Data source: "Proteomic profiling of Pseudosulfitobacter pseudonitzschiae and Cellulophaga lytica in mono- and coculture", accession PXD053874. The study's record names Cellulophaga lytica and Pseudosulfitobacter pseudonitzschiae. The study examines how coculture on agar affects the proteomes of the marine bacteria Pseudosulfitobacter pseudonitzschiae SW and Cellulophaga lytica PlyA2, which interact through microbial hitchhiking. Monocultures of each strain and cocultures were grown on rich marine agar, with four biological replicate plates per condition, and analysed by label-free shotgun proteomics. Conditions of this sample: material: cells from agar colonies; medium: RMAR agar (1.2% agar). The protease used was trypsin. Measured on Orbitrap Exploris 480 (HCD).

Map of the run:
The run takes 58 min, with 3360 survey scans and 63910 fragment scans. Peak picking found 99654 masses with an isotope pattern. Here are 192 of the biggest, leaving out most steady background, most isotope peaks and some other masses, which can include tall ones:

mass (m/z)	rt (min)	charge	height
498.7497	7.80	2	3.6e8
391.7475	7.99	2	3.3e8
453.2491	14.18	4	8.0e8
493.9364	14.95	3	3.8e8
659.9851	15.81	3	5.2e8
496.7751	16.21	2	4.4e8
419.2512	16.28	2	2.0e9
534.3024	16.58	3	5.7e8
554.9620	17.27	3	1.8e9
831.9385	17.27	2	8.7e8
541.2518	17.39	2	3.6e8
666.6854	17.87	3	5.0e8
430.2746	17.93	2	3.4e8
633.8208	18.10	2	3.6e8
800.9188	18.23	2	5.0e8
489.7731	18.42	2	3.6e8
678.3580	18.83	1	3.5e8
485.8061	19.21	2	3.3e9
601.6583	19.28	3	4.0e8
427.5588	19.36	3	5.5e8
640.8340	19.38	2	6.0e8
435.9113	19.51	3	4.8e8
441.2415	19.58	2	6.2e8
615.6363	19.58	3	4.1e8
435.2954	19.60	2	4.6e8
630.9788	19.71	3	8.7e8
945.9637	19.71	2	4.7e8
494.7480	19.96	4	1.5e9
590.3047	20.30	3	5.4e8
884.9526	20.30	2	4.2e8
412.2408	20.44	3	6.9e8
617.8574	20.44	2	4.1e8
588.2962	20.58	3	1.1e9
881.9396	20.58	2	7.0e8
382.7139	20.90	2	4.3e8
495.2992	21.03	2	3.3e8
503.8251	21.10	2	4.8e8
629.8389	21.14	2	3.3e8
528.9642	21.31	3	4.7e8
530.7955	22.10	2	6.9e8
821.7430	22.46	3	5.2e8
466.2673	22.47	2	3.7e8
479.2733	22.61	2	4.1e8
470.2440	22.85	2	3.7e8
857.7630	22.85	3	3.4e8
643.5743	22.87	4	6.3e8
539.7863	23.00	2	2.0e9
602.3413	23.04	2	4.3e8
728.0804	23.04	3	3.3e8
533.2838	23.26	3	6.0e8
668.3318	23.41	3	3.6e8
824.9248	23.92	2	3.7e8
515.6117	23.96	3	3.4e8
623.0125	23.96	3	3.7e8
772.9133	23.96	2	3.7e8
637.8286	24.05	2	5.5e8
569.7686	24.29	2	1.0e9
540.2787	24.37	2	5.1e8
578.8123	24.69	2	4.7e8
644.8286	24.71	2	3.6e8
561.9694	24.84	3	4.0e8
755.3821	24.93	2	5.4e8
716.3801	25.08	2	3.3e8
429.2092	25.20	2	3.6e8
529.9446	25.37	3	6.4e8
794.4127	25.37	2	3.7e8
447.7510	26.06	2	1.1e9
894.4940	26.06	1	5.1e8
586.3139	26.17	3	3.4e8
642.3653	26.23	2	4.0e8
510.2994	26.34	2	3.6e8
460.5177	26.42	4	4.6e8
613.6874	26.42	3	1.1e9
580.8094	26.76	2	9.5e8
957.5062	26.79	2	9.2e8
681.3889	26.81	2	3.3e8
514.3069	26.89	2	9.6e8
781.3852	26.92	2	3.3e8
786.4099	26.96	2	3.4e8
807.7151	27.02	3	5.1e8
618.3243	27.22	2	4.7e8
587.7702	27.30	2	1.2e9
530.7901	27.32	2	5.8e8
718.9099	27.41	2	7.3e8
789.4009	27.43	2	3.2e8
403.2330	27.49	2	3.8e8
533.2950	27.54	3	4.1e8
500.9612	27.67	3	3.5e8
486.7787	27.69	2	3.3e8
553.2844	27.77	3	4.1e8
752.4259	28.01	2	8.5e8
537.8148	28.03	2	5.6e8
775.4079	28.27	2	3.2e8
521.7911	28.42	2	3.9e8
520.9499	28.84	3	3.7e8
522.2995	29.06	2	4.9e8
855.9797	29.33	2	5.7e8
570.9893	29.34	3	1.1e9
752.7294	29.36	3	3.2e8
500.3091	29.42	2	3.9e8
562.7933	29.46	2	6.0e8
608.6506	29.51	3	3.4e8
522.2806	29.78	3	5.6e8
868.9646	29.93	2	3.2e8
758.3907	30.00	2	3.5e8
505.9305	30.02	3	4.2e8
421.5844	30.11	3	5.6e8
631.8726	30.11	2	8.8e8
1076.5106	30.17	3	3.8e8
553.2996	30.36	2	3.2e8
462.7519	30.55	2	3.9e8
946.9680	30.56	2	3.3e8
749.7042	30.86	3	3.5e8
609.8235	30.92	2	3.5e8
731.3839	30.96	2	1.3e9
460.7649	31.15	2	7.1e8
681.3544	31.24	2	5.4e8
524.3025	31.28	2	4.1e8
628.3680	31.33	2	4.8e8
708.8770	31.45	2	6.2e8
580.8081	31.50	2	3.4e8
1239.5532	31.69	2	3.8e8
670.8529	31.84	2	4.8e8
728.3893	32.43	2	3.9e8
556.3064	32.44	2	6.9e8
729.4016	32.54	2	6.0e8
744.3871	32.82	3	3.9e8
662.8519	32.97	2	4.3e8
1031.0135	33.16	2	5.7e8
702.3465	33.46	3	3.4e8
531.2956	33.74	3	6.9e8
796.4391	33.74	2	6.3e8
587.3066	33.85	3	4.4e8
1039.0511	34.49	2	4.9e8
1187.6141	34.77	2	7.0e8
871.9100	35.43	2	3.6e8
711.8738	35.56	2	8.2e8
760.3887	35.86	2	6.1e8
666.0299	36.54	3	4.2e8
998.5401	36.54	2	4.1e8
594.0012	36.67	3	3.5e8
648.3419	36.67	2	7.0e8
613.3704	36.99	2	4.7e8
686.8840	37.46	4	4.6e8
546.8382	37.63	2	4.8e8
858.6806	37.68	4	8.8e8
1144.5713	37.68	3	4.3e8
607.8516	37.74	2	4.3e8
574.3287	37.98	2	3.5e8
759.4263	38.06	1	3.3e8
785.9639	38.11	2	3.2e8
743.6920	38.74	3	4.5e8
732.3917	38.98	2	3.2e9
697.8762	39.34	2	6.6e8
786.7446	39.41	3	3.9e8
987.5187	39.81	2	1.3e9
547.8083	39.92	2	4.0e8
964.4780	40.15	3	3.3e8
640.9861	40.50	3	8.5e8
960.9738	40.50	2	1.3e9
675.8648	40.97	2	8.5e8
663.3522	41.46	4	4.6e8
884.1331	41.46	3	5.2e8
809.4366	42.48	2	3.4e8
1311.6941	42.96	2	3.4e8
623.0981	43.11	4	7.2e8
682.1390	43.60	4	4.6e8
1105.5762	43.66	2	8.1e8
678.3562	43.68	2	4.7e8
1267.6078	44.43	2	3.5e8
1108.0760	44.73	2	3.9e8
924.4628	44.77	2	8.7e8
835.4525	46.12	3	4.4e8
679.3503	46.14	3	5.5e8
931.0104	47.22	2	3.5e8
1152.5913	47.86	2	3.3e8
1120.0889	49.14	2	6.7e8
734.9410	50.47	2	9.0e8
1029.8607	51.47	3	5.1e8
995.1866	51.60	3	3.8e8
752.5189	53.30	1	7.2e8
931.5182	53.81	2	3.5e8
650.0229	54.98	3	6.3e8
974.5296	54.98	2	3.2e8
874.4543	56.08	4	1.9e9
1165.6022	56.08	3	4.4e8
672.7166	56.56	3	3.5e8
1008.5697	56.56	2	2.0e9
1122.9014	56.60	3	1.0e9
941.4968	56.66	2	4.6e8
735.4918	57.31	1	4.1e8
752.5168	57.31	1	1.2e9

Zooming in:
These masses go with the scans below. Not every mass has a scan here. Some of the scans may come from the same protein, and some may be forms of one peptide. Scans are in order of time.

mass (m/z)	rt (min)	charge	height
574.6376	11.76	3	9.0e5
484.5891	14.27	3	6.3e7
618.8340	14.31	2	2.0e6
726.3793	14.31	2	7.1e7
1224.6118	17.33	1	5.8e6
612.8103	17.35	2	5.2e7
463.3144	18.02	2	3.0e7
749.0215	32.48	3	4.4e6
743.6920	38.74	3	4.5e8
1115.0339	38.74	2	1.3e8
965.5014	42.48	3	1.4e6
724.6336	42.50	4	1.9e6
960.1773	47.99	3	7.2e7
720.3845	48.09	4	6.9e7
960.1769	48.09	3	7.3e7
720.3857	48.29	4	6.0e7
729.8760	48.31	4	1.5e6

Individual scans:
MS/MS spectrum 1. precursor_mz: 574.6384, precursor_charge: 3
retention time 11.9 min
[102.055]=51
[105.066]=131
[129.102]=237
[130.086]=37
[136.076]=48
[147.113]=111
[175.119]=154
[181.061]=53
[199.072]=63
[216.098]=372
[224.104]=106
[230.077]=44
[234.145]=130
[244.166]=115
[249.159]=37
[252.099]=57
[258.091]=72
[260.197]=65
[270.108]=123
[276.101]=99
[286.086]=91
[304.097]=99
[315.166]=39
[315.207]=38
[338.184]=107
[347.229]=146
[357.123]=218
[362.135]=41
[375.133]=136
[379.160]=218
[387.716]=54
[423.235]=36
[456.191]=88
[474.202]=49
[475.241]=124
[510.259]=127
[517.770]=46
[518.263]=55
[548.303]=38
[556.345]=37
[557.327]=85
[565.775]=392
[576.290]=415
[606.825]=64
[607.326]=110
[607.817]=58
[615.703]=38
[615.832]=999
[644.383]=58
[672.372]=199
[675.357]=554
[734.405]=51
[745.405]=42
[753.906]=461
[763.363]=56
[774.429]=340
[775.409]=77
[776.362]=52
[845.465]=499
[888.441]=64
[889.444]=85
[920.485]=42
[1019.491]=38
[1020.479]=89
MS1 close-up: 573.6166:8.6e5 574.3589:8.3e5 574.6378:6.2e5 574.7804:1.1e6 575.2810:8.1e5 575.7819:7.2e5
Fragment assignments: 175.119 [y1 +R], 517.770 [y9²⁺], 615.832 [y11²⁺ +PV], 672.372 [y12²⁺ +I], 753.906 [y13²⁺ +Y], 216.098 [b2 +SQ], 379.160 [b3 +Y], 775.409 [b7], 606.825 [y11-H2O²⁺], 607.326 [y11-NH3²⁺], 199.072 [b2-NH3], 362.135 [b3-NH3], 315.166 [int. DKA], 136.076 [immonium Y]
Peptide: SQYIPVSSTDKARNR (almost certain)
Protein: OmpA/MotB domain protein (Celly_2774, F0RB14)

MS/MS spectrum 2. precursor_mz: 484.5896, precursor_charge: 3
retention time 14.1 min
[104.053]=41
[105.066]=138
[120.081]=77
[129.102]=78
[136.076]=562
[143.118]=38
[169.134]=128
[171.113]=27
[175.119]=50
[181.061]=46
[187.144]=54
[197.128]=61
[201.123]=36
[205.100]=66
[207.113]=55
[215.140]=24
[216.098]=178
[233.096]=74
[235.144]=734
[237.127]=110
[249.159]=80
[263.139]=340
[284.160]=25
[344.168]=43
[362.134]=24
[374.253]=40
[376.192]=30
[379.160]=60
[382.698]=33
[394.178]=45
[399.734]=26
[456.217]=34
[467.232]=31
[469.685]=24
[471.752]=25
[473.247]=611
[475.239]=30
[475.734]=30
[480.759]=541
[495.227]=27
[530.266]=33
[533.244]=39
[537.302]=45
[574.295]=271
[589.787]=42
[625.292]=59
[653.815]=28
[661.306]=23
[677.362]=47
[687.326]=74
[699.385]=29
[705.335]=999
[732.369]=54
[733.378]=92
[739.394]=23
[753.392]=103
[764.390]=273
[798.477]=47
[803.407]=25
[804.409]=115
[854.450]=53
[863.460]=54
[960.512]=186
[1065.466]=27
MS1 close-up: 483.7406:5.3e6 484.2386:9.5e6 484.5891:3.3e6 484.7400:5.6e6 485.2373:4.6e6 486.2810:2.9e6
Against scan 1, the neutral mass is about 270.15 Da lighter. Recurring here: that scan's b2, b3 and y1. Shifted by that mass, divided by the ion's charge: scan 1's y9²⁺ to 382.698 (y7²⁺ here), y11²⁺ to 480.759 (y9²⁺ here), y12²⁺ to 537.302 (y10²⁺ here).
Fragment assignments: 175.119 [y1 +R], 374.253 [y3 +KA], 677.362 [y6 +STD], 764.390 [y7 +S], 382.698 [y7²⁺], 863.460 [y8 +V], 960.512 [y9 +P], 480.759 [y9²⁺], 537.302 [y10²⁺ +I], 216.098 [b2 +SQ], 379.160 [b3 +Y], 471.752 [y9-H2O²⁺], 362.134 [b3-NH3], 284.160 [int. PVS], 136.076 [immonium Y]
Peptide: SQYIPVSSTDKAR (almost certain)
Protein: OmpA/MotB domain protein (Celly_2774, F0RB14)
Likely also present: YVMTPGSGR/2 at m/z 484.24, with 263.139 [b2], 376.192 [y4], 394.178 [b3], 473.247 [y5], 495.227 [b4], 574.295 [y6], 705.335 [y7], 804.409 [y8]

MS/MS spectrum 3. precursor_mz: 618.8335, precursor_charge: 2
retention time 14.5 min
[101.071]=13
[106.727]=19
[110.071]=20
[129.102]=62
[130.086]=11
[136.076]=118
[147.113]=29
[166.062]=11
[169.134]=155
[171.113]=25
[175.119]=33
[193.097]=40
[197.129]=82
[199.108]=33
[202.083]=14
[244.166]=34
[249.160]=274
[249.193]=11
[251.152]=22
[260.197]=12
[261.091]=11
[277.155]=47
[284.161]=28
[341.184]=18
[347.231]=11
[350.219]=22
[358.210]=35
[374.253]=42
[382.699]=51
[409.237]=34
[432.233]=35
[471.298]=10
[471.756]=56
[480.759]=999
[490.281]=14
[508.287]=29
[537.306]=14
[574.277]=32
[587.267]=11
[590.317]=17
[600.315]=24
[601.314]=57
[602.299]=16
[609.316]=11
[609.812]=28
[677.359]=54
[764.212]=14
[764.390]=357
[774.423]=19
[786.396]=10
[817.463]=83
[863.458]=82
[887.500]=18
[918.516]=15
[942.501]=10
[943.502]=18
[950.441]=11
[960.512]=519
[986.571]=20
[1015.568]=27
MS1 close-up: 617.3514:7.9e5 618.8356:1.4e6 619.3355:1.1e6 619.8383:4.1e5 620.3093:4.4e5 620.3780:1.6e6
Relative to scan 2, this peptide measures about 215.09 Da lighter. The peaks in common include scan 2's y3, y6, y7, y7²⁺, y8, y9, y9²⁺ and y10²⁺.
Fragment assignments: 175.119 [y1 +R], 374.253 [y3 +KA], 677.359 [y6 +STD], 764.390 [y7 +S], 382.699 [y7²⁺], 863.458 [y8 +V], 432.233 [y8²⁺], 960.512 [y9 +P], 480.759 [y9²⁺], 537.306 [y10²⁺ +I], 277.155 [b2 +YI], 942.501 [y9-H2O], 471.756 [y9-H2O²⁺], 249.160 [a2], 169.134 [int. PV-CO], 197.129 [int. PV], 284.161 [int. PVS], 587.267 [int. PVSSTD], 136.076 [immonium Y]
Peptide: YIPVSSTDKAR (almost certain)
Protein: OmpA/MotB domain protein (Celly_2774, F0RB14)

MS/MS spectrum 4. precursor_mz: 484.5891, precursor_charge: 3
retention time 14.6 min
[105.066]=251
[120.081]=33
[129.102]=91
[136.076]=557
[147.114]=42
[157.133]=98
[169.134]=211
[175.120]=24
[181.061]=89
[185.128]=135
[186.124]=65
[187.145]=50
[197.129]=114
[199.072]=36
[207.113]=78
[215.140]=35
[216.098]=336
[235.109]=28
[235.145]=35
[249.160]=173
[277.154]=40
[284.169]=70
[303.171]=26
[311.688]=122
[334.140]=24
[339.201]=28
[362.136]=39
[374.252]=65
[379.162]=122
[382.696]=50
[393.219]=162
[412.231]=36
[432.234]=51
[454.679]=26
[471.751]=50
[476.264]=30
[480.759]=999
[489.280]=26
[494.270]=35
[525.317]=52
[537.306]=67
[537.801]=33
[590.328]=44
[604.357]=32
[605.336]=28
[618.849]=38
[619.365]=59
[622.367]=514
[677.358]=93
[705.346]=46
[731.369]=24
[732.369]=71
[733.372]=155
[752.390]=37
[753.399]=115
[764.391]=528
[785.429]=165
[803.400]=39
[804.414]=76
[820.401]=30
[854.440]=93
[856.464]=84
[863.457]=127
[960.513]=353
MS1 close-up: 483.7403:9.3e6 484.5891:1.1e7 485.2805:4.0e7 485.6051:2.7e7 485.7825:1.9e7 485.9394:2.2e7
The same precursor as scan 2. The peaks in common include that scan's y3, y6, y7, y7²⁺, y8, y9, y9²⁺ and y10²⁺.
Fragment assignments: 175.120 [y1 +R], 374.252 [y3 +KA], 489.280 [y4 +D], 590.328 [y5 +T], 677.358 [y6 +S], 764.391 [y7 +S], 382.696 [y7²⁺], 863.457 [y8 +V], 432.234 [y8²⁺], 960.513 [y9 +P], 480.759 [y9²⁺], 537.306 [y10²⁺ +I], 216.098 [b2 +SQ], 379.162 [b3 +Y], 471.751 [y9-H2O²⁺], 199.072 [b2-NH3], 362.136 [b3-NH3], 169.134 [int. PV-CO], 197.129 [int. PV], 249.160 [int. YI-CO], 277.154 [int. YI], 136.076 [immonium Y]
Peptide: SQYIPVSSTDKAR (almost certain)
Protein: OmpA/MotB domain protein (Celly_2774, F0RB14)
Likely also present: LAYPIQHK/2 at m/z 485.28, with 147.114 [y1], 185.128 [b2], 412.231 [y3], 525.317 [y4], 622.367 [y5], 785.429 [y6], 856.464 [y7]

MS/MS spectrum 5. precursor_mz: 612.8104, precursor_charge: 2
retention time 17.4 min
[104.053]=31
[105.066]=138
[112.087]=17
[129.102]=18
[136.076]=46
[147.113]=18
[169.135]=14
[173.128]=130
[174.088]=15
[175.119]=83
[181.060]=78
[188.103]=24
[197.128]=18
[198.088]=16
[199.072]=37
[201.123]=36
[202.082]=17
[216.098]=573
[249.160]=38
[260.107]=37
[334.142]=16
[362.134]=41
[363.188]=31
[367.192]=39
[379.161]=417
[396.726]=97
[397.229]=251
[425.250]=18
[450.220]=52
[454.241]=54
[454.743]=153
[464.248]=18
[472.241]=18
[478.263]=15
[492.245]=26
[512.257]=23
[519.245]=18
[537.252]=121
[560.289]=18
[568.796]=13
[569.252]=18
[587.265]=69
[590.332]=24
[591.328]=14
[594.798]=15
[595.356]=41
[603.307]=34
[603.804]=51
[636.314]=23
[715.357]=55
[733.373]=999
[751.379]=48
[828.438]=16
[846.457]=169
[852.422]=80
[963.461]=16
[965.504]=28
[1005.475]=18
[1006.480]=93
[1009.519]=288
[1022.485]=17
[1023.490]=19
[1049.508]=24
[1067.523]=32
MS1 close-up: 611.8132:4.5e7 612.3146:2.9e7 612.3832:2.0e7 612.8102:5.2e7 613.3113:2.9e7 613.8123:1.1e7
Compared with scan 4, this peptide measures about 227.14 Da lighter. Recurring here: scan 4's b2 and b3. Moved by the same mass: that scan's y3 to 147.113 (y1 here), y5 to 363.188 (y3 here), y6 to 450.220 (y4 here), y7 to 537.252 (y5 here), y8 to 636.314 (y6 here).
Fragment assignments: 147.113 [y1 +K], 363.188 [y3 +TD], 450.220 [y4 +S], 537.252 [y5 +S], 636.314 [y6 +V], 733.373 [y7 +P], 367.192 [y7²⁺], 846.457 [y8 +I], 1009.519 [y9 +Y], 216.098 [b2 +SQ], 379.161 [b3 +Y], 492.245 [b4 +I], 129.102 [y1-H2O], 519.245 [y5-H2O], 715.357 [y7-H2O], 560.289 [y10-H2O²⁺], 198.088 [b2-H2O], 199.072 [b2-NH3], 362.134 [b3-NH3], 188.103 [a2], 464.248 [a4], 603.804 [precursor-H2O²⁺], 169.135 [int. PV-CO], 197.128 [int. PV], 472.241 [int. PVSST], 587.265 [int. PVSSTD], 136.076 [immonium Y]
Peptide: SQYIPVSSTDK (almost certain)
Protein: OmpA/MotB domain protein (Celly_2774, F0RB14)

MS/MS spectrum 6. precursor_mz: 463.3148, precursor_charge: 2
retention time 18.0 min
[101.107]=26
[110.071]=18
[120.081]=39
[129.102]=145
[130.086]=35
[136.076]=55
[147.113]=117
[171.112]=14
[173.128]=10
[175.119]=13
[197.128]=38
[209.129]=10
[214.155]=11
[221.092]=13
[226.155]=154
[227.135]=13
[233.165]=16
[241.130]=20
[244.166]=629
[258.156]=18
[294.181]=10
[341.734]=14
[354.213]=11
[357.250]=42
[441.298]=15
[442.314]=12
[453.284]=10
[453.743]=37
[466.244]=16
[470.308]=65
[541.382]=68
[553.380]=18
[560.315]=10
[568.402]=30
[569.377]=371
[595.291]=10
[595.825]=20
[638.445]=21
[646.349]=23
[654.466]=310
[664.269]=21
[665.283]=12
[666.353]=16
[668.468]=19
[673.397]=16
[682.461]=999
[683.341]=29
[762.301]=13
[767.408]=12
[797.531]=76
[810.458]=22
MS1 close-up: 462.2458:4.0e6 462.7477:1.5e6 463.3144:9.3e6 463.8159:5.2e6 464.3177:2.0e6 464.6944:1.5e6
Fragment assignments: 147.113 [y1 +K], 244.166 [y2 +P], 357.250 [y3 +L], 668.468 [y6 +IVV], 258.156 [b2 +TR], 470.308 [b4 +IV], 569.377 [b5 +V], 682.461 [b6 +L], 341.734 [b6²⁺], 129.102 [y1-H2O], 130.086 [y1-NH3], 226.155 [y2-H2O], 241.130 [b2-NH3], 354.213 [b3-NH3], 453.284 [b4-NH3], 442.314 [a4], 541.382 [a5], 654.466 [a6], 101.107 [immonium K]
Peptide: TRIVVLPK (almost certain)
Protein: OmpA/MotB domain protein (Celly_2774, F0RB14)

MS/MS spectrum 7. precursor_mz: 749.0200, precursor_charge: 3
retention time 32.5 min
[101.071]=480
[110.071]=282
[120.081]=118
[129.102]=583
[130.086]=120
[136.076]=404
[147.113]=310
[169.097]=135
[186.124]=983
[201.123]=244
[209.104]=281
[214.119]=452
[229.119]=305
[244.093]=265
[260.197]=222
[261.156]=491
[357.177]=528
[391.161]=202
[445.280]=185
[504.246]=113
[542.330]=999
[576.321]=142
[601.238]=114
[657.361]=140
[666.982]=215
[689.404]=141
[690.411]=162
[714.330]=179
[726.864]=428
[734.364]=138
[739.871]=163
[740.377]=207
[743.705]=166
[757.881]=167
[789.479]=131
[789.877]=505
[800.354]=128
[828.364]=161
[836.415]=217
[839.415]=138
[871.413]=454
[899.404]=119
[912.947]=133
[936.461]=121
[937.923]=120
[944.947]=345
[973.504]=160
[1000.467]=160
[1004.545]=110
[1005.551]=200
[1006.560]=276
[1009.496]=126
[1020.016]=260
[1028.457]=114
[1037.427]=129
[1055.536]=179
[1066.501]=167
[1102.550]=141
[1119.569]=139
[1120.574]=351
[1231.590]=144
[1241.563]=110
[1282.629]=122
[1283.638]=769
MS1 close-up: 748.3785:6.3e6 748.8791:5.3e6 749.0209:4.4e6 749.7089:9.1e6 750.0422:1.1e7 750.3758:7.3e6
Fragment assignments: 147.113 [y1 +K], 261.156 [y2 +N], 445.280 [y4 +AI], 542.330 [y5 +P], 657.361 [y6 +D], 973.504 [y9 +GMK], 1102.550 [y10 +E], 1231.590 [y11 +E], 789.877 [y14²⁺ +SM[Oxidation]I], 871.413 [y15²⁺ +Y], 944.947 [y16²⁺ +F], 1066.501 [y18²⁺ +DQ], 229.119 [b2 +ID], 357.177 [b3 +Q], 504.246 [b4 +F], 129.102 [y1-H2O], 130.086 [y1-NH3], 757.881 [y14-CH4SO²⁺], 839.415 [y15-CH4SO²⁺], 912.947 [y16-CH4SO²⁺], 1000.467 [y17-NH3²⁺], 201.123 [a2], 391.161 [int. DQF], 101.071 [immonium Q], 120.081 [immonium F], 136.076 [immonium Y]
Peptide: IDQFYSM[Oxidation]IEEGMKDPAINK (highly likely)
Protein: OmpA/MotB domain protein (Celly_2774, F0RB14)
Likely also present: HAGDYGLNAENVDKDFGAIIK/3 at m/z 749.71, with 209.104 [b2], 260.197 [y2], 601.238 [b6], 828.364 [b8], 899.404 [b9], 1006.560 [y9], 1241.563 [b12]

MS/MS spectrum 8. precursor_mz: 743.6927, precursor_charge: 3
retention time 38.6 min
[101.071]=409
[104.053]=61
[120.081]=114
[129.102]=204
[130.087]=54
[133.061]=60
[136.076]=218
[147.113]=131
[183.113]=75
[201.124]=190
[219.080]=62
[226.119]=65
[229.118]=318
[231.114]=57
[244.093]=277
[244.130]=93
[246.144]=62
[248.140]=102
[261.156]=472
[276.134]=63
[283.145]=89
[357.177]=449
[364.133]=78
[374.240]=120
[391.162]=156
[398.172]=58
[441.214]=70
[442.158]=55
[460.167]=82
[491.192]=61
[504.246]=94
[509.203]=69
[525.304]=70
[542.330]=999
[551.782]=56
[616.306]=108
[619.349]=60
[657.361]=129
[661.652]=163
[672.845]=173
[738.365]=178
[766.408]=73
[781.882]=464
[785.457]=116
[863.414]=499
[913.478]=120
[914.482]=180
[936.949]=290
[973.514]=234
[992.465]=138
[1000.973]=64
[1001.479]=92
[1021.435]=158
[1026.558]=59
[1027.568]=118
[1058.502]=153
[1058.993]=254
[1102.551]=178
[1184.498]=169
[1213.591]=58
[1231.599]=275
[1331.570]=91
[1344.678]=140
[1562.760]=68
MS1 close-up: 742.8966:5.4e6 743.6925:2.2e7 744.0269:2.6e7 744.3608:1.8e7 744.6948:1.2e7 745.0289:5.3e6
Against scan 7, the neutral mass is about 15.98 Da lighter. Recurring here: scan 7's b4, y1, y2, y5, y6, y9, y10 and y11. Moved by the same mass, divided by the ion's charge: that scan's y14²⁺ to 781.882, y15²⁺ to 863.414, y16²⁺ to 936.949.
Fragment assignments: 147.113 [y1 +K], 261.156 [y2 +N], 374.240 [y3 +I], 542.330 [y5 +PA], 657.361 [y6 +D], 785.457 [y7 +K], 973.514 [y9 +GM], 1102.551 [y10 +E], 551.782 [y10²⁺], 1231.599 [y11 +E], 616.306 [y11²⁺], 1344.678 [y12 +I], 672.845 [y12²⁺], 738.365 [y13²⁺ +M], 1562.760 [y14 +S], 781.882 [y14²⁺], 863.414 [y15²⁺ +Y], 936.949 [y16²⁺ +F], 1000.973 [y17²⁺ +Q], 229.118 [b2 +ID], 357.177 [b3 +Q], 504.246 [b4 +F], 129.102 [y1-H2O], 130.087 [y1-NH3], 244.130 [y2-NH3], 525.304 [y5-NH3], 1213.591 [y11-H2O], 992.465 [y17-NH3²⁺], 201.124 [a2], 219.080 [int. SM], 244.093 [int. DQ], 248.140 [int. QF-CO], 276.134 [int. QF], 391.162 [int. DQF], 398.172 [int. FYS], 101.071 [immonium Q], 104.053 [immonium M], 120.081 [immonium F], 136.076 [immonium Y], 1001.479 [y17²⁺ 13C]
Peptide: IDQFYSMIEEGMKDPAINK (almost certain)
Protein: OmpA/MotB domain protein (Celly_2774, F0RB14)
Likely also present: DGDTAIFFGLSGTGK/2 at m/z 743.36, with 460.167 [b5], 766.408 [y8], 913.478 [y9], 1026.558 [y10]

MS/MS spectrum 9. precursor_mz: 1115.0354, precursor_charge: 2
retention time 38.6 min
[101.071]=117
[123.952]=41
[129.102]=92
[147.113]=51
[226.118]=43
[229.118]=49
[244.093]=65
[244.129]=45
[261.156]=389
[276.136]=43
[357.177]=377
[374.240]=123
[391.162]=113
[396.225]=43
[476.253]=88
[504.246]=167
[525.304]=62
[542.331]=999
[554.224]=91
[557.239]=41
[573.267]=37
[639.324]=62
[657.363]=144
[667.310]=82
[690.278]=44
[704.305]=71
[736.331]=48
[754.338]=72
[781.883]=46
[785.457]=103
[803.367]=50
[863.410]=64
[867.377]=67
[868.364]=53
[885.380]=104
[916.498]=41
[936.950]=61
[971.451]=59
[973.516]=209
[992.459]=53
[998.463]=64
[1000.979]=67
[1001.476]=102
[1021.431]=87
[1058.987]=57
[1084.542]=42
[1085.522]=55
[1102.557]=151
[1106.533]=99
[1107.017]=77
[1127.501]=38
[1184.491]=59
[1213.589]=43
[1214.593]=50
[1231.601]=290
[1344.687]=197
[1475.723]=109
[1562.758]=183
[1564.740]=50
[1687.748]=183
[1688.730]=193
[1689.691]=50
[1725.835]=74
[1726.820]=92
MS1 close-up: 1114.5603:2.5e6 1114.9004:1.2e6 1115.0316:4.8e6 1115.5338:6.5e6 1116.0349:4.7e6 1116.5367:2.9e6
Same neutral mass as scan 8, at another charge and at about the same time. Shared peaks include that scan's y10, y11, y12, y14, y14²⁺, y15²⁺, y16²⁺ and y17²⁺.
Fragment assignments: 147.113 [y1 +K], 261.156 [y2 +N], 374.240 [y3 +I], 542.331 [y5 +PA], 657.363 [y6 +D], 785.457 [y7 +K], 916.498 [y8 +M], 973.516 [y9 +G], 1102.557 [y10 +E], 1231.601 [y11 +E], 1344.687 [y12 +I], 1475.723 [y13 +M], 1562.758 [y14 +S], 781.883 [y14²⁺], 1725.835 [y15 +Y], 863.410 [y15²⁺], 936.950 [y16²⁺ +F], 1000.979 [y17²⁺ +Q], 229.118 [b2 +ID], 357.177 [b3 +Q], 504.246 [b4 +F], 667.310 [b5 +Y], 754.338 [b6 +S], 885.380 [b7 +M], 998.463 [b8 +I], 1127.501 [b9 +E], 1687.748 [b14], 129.102 [y1-H2O], 244.129 [y2-NH3], 525.304 [y5-NH3], 1084.542 [y10-H2O], 1085.522 [y10-NH3], 1213.589 [y11-H2O], 992.459 [y17-NH3²⁺], 736.331 [b6-H2O], 867.377 [b7-H2O], 868.364 [b7-NH3], 476.253 [a4], 244.093 [int. DQ], 276.136 [int. QF], 391.162 [int. DQF], 396.225 [int. PAIN], 554.224 [int. DQFY], 101.071 [immonium Q], 1001.476 [y17²⁺ 13C], 1214.593 [y11-H2O 13C]
Peptide: IDQFYSMIEEGMKDPAINK (almost certain)
Protein: OmpA/MotB domain protein (Celly_2774, F0RB14)

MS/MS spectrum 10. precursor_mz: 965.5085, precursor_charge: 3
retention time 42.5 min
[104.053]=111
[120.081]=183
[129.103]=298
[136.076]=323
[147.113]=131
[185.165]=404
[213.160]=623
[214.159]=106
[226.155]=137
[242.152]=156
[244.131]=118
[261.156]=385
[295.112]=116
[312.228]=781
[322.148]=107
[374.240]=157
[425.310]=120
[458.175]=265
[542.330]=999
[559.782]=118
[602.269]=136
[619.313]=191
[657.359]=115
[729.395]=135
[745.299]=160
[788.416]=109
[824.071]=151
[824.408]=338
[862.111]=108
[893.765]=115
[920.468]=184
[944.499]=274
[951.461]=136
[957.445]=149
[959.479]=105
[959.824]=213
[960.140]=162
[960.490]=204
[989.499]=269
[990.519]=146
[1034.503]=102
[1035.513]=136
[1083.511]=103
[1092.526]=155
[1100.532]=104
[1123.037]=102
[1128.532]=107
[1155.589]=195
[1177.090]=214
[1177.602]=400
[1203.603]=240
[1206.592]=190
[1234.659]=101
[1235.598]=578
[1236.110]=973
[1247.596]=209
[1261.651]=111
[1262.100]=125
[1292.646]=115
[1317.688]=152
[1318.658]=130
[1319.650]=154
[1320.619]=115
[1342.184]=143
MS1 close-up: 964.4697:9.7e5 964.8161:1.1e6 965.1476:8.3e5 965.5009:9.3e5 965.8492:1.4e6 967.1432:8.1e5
Compared with scan 7, the neutral mass is about 649.47 Da heavier. Shared peaks include that scan's y1, y2, y5 and y6.
Fragment assignments: 147.113 [y1 +K], 261.156 [y2 +N], 374.240 [y3 +I], 542.330 [y5 +PA], 657.359 [y6 +D], 989.499 [y9 +GM[Oxidation]K], 559.782 [y10²⁺ +E], 1247.596 [y11 +E], 1123.037 [y19²⁺], 1235.598 [y21²⁺ +PK], 213.160 [b2 +IV], 312.228 [b3 +V], 425.310 [b4 +L], 1177.090 [b20²⁺], 1317.688 [b23²⁺ +PAI], 129.103 [y1-H2O], 244.131 [y2-NH3], 1100.532 [y10-H2O], 1203.603 [y21-CH4SO²⁺], 944.499 [b16-H2O²⁺], 185.165 [a2], 959.824 [precursor-NH3³⁺], 226.155 [int. PK], 729.395 [int. PKIDQF], 104.053 [immonium M], 120.081 [immonium F], 136.076 [immonium Y], 1177.602 [b20²⁺ 13C], 1236.110 [y21²⁺ 13C]
Peptide: IVVLPKIDQFYSMIEEGM[Oxidation]KDPAINK (almost certain)
Protein: OmpA/MotB domain protein (Celly_2774, F0RB14)

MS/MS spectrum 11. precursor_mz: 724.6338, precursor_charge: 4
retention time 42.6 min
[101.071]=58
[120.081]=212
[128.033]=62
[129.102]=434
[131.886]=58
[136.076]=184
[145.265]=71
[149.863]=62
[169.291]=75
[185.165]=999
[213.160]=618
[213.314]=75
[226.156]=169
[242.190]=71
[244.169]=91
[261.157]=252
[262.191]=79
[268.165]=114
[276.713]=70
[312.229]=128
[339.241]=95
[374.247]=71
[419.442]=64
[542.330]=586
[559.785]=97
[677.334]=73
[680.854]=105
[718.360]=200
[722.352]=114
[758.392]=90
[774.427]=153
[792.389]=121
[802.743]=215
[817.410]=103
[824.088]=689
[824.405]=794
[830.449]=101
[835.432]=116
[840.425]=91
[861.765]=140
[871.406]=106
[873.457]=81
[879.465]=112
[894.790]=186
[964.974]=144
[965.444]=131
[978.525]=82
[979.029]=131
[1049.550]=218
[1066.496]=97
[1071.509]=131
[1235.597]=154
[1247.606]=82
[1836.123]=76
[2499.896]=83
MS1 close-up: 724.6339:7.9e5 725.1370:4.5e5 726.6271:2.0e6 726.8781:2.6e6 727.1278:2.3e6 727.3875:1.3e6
Fragment assignments: 261.157 [y2 +NK], 374.247 [y3 +I], 542.330 [y5 +PA], 559.785 [y10²⁺], 1247.606 [y11 +E], 680.854 [y12²⁺ +I], 871.406 [y15²⁺ +YSM], 1066.496 [y18²⁺ +DQF], 1235.597 [y21²⁺ +PKI], 861.765 [y22³⁺ +L], 894.790 [y23³⁺ +V], 213.160 [b2 +IV], 312.229 [b3 +V], 817.410 [b21³⁺], 129.102 [y1-H2O], 185.165 [a2], 226.156 [int. PK], 339.241 [int. LPK], 101.071 [immonium Q], 120.081 [immonium F], 136.076 [immonium Y]
Peptide: IVVLPKIDQFYSMIEEGM[Oxidation]KDPAINK picked at isotope +1 (almost certain)
Protein: OmpA/MotB domain protein (Celly_2774, F0RB14)

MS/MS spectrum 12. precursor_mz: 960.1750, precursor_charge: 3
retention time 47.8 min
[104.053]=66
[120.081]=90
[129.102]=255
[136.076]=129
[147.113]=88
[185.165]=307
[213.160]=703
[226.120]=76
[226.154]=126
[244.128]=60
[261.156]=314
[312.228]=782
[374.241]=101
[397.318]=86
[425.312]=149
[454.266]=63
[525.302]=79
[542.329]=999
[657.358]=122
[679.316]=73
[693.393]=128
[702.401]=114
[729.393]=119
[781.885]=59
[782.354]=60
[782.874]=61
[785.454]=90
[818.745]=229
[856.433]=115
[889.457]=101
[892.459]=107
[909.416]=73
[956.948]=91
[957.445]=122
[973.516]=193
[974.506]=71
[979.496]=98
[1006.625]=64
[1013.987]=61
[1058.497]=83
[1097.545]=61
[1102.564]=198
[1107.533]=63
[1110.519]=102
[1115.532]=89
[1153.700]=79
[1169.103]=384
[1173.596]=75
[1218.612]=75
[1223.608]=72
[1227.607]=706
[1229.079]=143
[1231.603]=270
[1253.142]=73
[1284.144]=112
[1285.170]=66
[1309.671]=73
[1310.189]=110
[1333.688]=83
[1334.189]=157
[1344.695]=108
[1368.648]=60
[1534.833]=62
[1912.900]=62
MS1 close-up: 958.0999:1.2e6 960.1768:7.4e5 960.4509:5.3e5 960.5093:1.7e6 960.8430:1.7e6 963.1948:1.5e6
Against scan 10, the neutral mass is about 16.00 Da lighter. Recurring here: scan 10's b2, b3, b4, y1, y2, y3, y5 and y6. Moved by the same mass, divided by the ion's charge: that scan's b20²⁺ to 1169.103, b23²⁺ to 1309.671, y9 to 973.516, y11 to 1231.603, y21²⁺ to 1227.607.
Fragment assignments: 147.113 [y1 +K], 261.156 [y2 +N], 374.241 [y3 +I], 542.329 [y5 +PA], 657.358 [y6 +D], 785.454 [y7 +K], 973.516 [y9 +GM], 1102.564 [y10 +E], 1231.603 [y11 +E], 1344.695 [y12 +I], 781.885 [y14²⁺ +SM], 1058.497 [y18²⁺], 1227.607 [y21²⁺ +PKI], 1284.144 [y22²⁺ +L], 856.433 [y22³⁺], 1333.688 [y23²⁺ +V], 889.457 [y23³⁺], 213.160 [b2 +IV], 312.228 [b3 +V], 425.312 [b4 +L], 1006.625 [b9], 1153.700 [b10 +F], 702.401 [b12²⁺ +YS], 1534.833 [b13 +M], 1169.103 [b20²⁺], 1253.142 [b22²⁺ +PA], 1309.671 [b23²⁺ +I], 129.102 [y1-H2O], 244.128 [y2-NH3], 525.302 [y5-NH3], 1218.612 [y21-H2O²⁺], 693.393 [b12-H2O²⁺], 185.165 [a2], 397.318 [a4], 226.154 [int. PK], 454.266 [int. PKID], 729.393 [int. PKIDQF], 104.053 [immonium M], 120.081 [immonium F], 136.076 [immonium Y], 1334.189 [y23²⁺ 13C]
Peptide: IVVLPKIDQFYSMIEEGMKDPAINK (almost certain)
Protein: OmpA/MotB domain protein (Celly_2774, F0RB14)

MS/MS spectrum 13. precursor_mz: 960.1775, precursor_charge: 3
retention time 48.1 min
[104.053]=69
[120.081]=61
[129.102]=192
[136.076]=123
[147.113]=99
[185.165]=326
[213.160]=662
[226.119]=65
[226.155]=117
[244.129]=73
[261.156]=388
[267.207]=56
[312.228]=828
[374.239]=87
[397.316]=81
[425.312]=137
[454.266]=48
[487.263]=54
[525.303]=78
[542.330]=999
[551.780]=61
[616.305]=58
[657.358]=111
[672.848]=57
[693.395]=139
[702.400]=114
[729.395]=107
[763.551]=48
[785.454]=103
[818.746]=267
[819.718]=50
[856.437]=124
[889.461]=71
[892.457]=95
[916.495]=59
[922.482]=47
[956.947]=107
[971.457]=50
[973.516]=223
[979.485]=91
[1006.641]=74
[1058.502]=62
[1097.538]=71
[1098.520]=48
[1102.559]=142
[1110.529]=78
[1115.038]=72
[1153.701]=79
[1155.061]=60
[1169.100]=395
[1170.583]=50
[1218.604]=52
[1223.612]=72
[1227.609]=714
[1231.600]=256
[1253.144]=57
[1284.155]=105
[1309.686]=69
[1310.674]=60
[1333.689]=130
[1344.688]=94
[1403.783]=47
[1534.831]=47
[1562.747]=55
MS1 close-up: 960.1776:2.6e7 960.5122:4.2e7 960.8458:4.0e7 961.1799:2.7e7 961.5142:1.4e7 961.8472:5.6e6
The same precursor as scan 12 and at about the same time. Recurring here: scan 12's y11, y12, y18²⁺, y21²⁺, y22²⁺, y22³⁺, y23²⁺ and y23³⁺.
Fragment assignments: 147.113 [y1 +K], 261.156 [y2 +N], 374.239 [y3 +I], 542.330 [y5 +PA], 657.358 [y6 +D], 785.454 [y7 +K], 916.495 [y8 +M], 973.516 [y9 +G], 487.263 [y9²⁺], 1102.559 [y10 +E], 551.780 [y10²⁺], 1231.600 [y11 +E], 616.305 [y11²⁺], 1344.688 [y12 +I], 672.848 [y12²⁺], 1562.747 [y14 +SM], 1058.502 [y18²⁺], 1115.038 [y19²⁺ +I], 1227.609 [y21²⁺ +PK], 1284.155 [y22²⁺ +L], 856.437 [y22³⁺], 1333.689 [y23²⁺ +V], 889.461 [y23³⁺], 922.482 [y24³⁺ +V], 213.160 [b2 +IV], 312.228 [b3 +V], 425.312 [b4 +L], 763.551 [b7 +PKI], 1006.641 [b9 +DQ], 1153.701 [b10 +F], 1403.783 [b12 +YS], 702.400 [b12²⁺], 1534.831 [b13 +M], 1169.100 [b20²⁺], 1253.144 [b22²⁺ +PA], 1309.686 [b23²⁺ +I], 129.102 [y1-H2O], 244.129 [y2-NH3], 525.303 [y5-NH3], 1170.583 [y20-NH3²⁺], 1218.604 [y21-H2O²⁺], 693.395 [b12-H2O²⁺], 185.165 [a2], 397.316 [a4], 226.155 [int. PK], 454.266 [int. PKID], 729.395 [int. PKIDQF], 104.053 [immonium M], 120.081 [immonium F], 136.076 [immonium Y]
Peptide: IVVLPKIDQFYSMIEEGMKDPAINK (almost certain)
Protein: OmpA/MotB domain protein (Celly_2774, F0RB14)

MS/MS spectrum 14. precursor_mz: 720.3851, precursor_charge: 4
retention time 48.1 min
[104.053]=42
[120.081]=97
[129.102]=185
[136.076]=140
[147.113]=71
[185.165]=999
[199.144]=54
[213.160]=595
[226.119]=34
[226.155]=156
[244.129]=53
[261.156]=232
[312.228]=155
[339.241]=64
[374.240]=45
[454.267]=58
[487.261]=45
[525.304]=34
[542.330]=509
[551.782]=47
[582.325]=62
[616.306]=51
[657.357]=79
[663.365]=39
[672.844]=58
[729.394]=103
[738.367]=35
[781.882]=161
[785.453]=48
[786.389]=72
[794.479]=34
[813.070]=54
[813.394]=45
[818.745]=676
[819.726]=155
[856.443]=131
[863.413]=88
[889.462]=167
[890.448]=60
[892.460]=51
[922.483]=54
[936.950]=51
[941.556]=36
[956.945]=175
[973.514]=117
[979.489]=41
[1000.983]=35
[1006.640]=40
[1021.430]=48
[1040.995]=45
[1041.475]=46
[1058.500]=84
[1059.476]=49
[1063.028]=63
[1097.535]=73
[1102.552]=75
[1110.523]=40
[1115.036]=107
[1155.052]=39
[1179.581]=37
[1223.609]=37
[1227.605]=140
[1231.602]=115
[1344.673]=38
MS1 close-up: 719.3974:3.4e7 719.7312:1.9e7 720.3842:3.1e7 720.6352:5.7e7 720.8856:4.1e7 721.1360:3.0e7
The same neutral mass as scan 13, in a different charge state and at about the same time. Recurring here: scan 13's y12, y12²⁺, y18²⁺, y19²⁺, y21²⁺, y22³⁺, y23³⁺ and y24³⁺.
Fragment assignments: 147.113 [y1 +K], 261.156 [y2 +N], 374.240 [y3 +I], 542.330 [y5 +PA], 657.357 [y6 +D], 785.453 [y7 +K], 973.514 [y9 +GM], 487.261 [y9²⁺], 1102.552 [y10 +E], 551.782 [y10²⁺], 1231.602 [y11 +E], 616.306 [y11²⁺], 1344.673 [y12 +I], 672.844 [y12²⁺], 738.367 [y13²⁺ +M], 781.882 [y14²⁺ +S], 863.413 [y15²⁺ +Y], 936.950 [y16²⁺ +F], 1000.983 [y17²⁺ +Q], 1058.500 [y18²⁺ +D], 1115.036 [y19²⁺ +I], 786.389 [y20³⁺ +K], 1227.605 [y21²⁺ +P], 818.745 [y21³⁺], 856.443 [y22³⁺ +L], 889.462 [y23³⁺ +V], 922.483 [y24³⁺ +V], 213.160 [b2 +IV], 312.228 [b3 +V], 1006.640 [b9], 129.102 [y1-H2O], 244.129 [y2-NH3], 525.304 [y5-NH3], 185.165 [a2], 199.144 [int. VV], 226.155 [int. PK], 339.241 [int. LPK], 454.267 [int. PKID], 582.325 [int. PKIDQ], 729.394 [int. PKIDQF], 104.053 [immonium M], 120.081 [immonium F], 136.076 [immonium Y]
Peptide: IVVLPKIDQFYSMIEEGMKDPAINK (almost certain)
Protein: OmpA/MotB domain protein (Celly_2774, F0RB14)

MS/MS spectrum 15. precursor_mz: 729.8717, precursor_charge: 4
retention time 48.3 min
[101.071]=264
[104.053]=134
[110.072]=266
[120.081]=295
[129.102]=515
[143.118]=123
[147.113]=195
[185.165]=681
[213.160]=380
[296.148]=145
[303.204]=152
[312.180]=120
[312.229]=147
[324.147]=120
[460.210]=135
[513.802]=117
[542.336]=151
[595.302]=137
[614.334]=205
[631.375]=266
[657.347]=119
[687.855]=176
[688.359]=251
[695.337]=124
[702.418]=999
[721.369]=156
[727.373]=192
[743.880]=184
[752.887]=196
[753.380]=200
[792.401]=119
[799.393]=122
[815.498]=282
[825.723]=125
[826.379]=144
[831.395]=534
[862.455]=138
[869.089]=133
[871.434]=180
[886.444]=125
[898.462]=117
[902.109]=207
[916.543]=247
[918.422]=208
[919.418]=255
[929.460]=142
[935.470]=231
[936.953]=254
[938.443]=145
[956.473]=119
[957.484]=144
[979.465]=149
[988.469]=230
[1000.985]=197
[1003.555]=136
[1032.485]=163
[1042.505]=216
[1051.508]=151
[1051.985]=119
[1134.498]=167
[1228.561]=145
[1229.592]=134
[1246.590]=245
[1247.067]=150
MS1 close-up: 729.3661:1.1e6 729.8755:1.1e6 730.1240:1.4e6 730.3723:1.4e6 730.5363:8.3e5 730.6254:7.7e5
Fragment assignments: 147.113 [y1 +K], 542.336 [y5], 657.347 [y6 +D], 936.953 [y16²⁺], 1246.590 [y21²⁺], 831.395 [y21³⁺], 869.089 [y22³⁺ +L], 902.109 [y23³⁺ +V], 213.160 [b2 +IV], 312.229 [b3 +V], 721.369 [b12²⁺], 1000.985 [b17²⁺], 129.102 [y1-H2O], 956.473 [y9-NH3], 185.165 [a2], 101.071 [immonium Q], 104.053 [immonium M], 120.081 [immonium F], 957.484 [y9-NH3 13C]
Peptide: IVVLPKIDQFYSMIEEGMKDPAINK + a calcium ion in place of two protons (+37.947 Da) (site open) (about even)
Protein: OmpA/MotB domain protein (Celly_2774, F0RB14), if the peptide is right

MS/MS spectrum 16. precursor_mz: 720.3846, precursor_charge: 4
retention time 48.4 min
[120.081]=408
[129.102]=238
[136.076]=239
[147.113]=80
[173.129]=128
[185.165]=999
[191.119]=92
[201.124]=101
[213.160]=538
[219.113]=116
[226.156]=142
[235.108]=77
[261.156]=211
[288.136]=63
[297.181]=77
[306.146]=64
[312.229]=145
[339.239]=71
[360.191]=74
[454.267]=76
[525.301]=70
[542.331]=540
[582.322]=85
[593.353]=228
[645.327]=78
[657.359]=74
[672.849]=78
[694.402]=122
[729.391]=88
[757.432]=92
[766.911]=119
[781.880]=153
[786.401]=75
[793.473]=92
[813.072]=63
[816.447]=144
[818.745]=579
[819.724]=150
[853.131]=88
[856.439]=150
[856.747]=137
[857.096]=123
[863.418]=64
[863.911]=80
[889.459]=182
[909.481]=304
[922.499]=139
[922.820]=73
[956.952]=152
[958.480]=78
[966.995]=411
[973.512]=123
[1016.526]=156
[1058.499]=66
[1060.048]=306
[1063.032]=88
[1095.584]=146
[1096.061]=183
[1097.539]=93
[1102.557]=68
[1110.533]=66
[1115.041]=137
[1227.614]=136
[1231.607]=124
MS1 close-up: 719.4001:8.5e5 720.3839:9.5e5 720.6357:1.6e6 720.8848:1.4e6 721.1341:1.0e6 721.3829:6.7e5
The same neutral mass as scan 13, at another charge and at about the same time. Recurring here: scan 13's y10, y11, y12²⁺, y18²⁺, y19²⁺, y21²⁺, y22³⁺ and y23³⁺.
Fragment assignments: 147.113 [y1 +K], 261.156 [y2 +N], 542.331 [y5 +PAI], 657.359 [y6 +D], 973.512 [y9 +GMK], 1102.557 [y10 +E], 1231.607 [y11 +E], 672.849 [y12²⁺ +I], 781.880 [y14²⁺ +SM], 863.418 [y15²⁺ +Y], 1058.499 [y18²⁺ +DQF], 1115.041 [y19²⁺ +I], 786.401 [y20³⁺ +K], 1227.614 [y21²⁺ +P], 818.745 [y21³⁺], 856.439 [y22³⁺ +L], 889.459 [y23³⁺ +V], 213.160 [b2 +IV], 312.229 [b3 +V], 129.102 [y1-H2O], 525.301 [y5-NH3], 185.165 [a2], 226.156 [int. PK], 339.239 [int. LPK], 454.267 [int. PKID], 729.391 [int. PKIDQF], 120.081 [immonium F], 136.076 [immonium Y], 863.911 [y15²⁺ 13C]
Peptide: IVVLPKIDQFYSMIEEGMKDPAINK (almost certain)
Protein: OmpA/MotB domain protein (Celly_2774, F0RB14)

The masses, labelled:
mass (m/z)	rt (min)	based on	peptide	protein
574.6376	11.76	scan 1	SQYIPVSSTDKARNR	OmpA/MotB domain protein (F0RB14)
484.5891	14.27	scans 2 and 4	SQYIPVSSTDKAR	OmpA/MotB domain protein (F0RB14)
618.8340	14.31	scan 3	YIPVSSTDKAR	OmpA/MotB domain protein (F0RB14)
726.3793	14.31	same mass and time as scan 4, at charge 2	SQYIPVSSTDKAR	OmpA/MotB domain protein (F0RB14)
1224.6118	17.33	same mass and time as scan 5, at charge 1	SQYIPVSSTDK	OmpA/MotB domain protein (F0RB14)
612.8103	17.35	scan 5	SQYIPVSSTDK	OmpA/MotB domain protein (F0RB14)
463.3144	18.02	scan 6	TRIVVLPK	OmpA/MotB domain protein (F0RB14)
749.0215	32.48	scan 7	IDQFYSM[Oxidation]IEEGMKDPAINK	OmpA/MotB domain protein (F0RB14)
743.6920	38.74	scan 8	IDQFYSMIEEGMKDPAINK	OmpA/MotB domain protein (F0RB14)
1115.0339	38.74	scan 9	IDQFYSMIEEGMKDPAINK	OmpA/MotB domain protein (F0RB14)
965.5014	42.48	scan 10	IVVLPKIDQFYSMIEEGM[Oxidation]KDPAINK	OmpA/MotB domain protein (F0RB14)
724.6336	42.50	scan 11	IVVLPKIDQFYSMIEEGM[Oxidation]KDPAINK picked at isotope +1	OmpA/MotB domain protein (F0RB14)
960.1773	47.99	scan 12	IVVLPKIDQFYSMIEEGMKDPAINK	OmpA/MotB domain protein (F0RB14)
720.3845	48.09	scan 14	IVVLPKIDQFYSMIEEGMKDPAINK	OmpA/MotB domain protein (F0RB14)
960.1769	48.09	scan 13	IVVLPKIDQFYSMIEEGMKDPAINK	OmpA/MotB domain protein (F0RB14)
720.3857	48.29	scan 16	IVVLPKIDQFYSMIEEGMKDPAINK	OmpA/MotB domain protein (F0RB14)
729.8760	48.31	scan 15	IVVLPKIDQFYSMIEEGMKDPAINK plus a calcium ion in place of two protons (+37.947 Da), site not determined (only a guess)	OmpA/MotB domain protein (F0RB14), if the peptide is right

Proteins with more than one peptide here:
- Scans 1, 2, 3, 4, 5, 6, 7, 8, 9, 10, 11, 12, 13, 14 and 16: 7 peptides of OmpA/MotB domain protein (Celly_2774, F0RB14). These scans cover residues 243-257 and 259-285 of its 285 residues. Scan 15 may belong here too.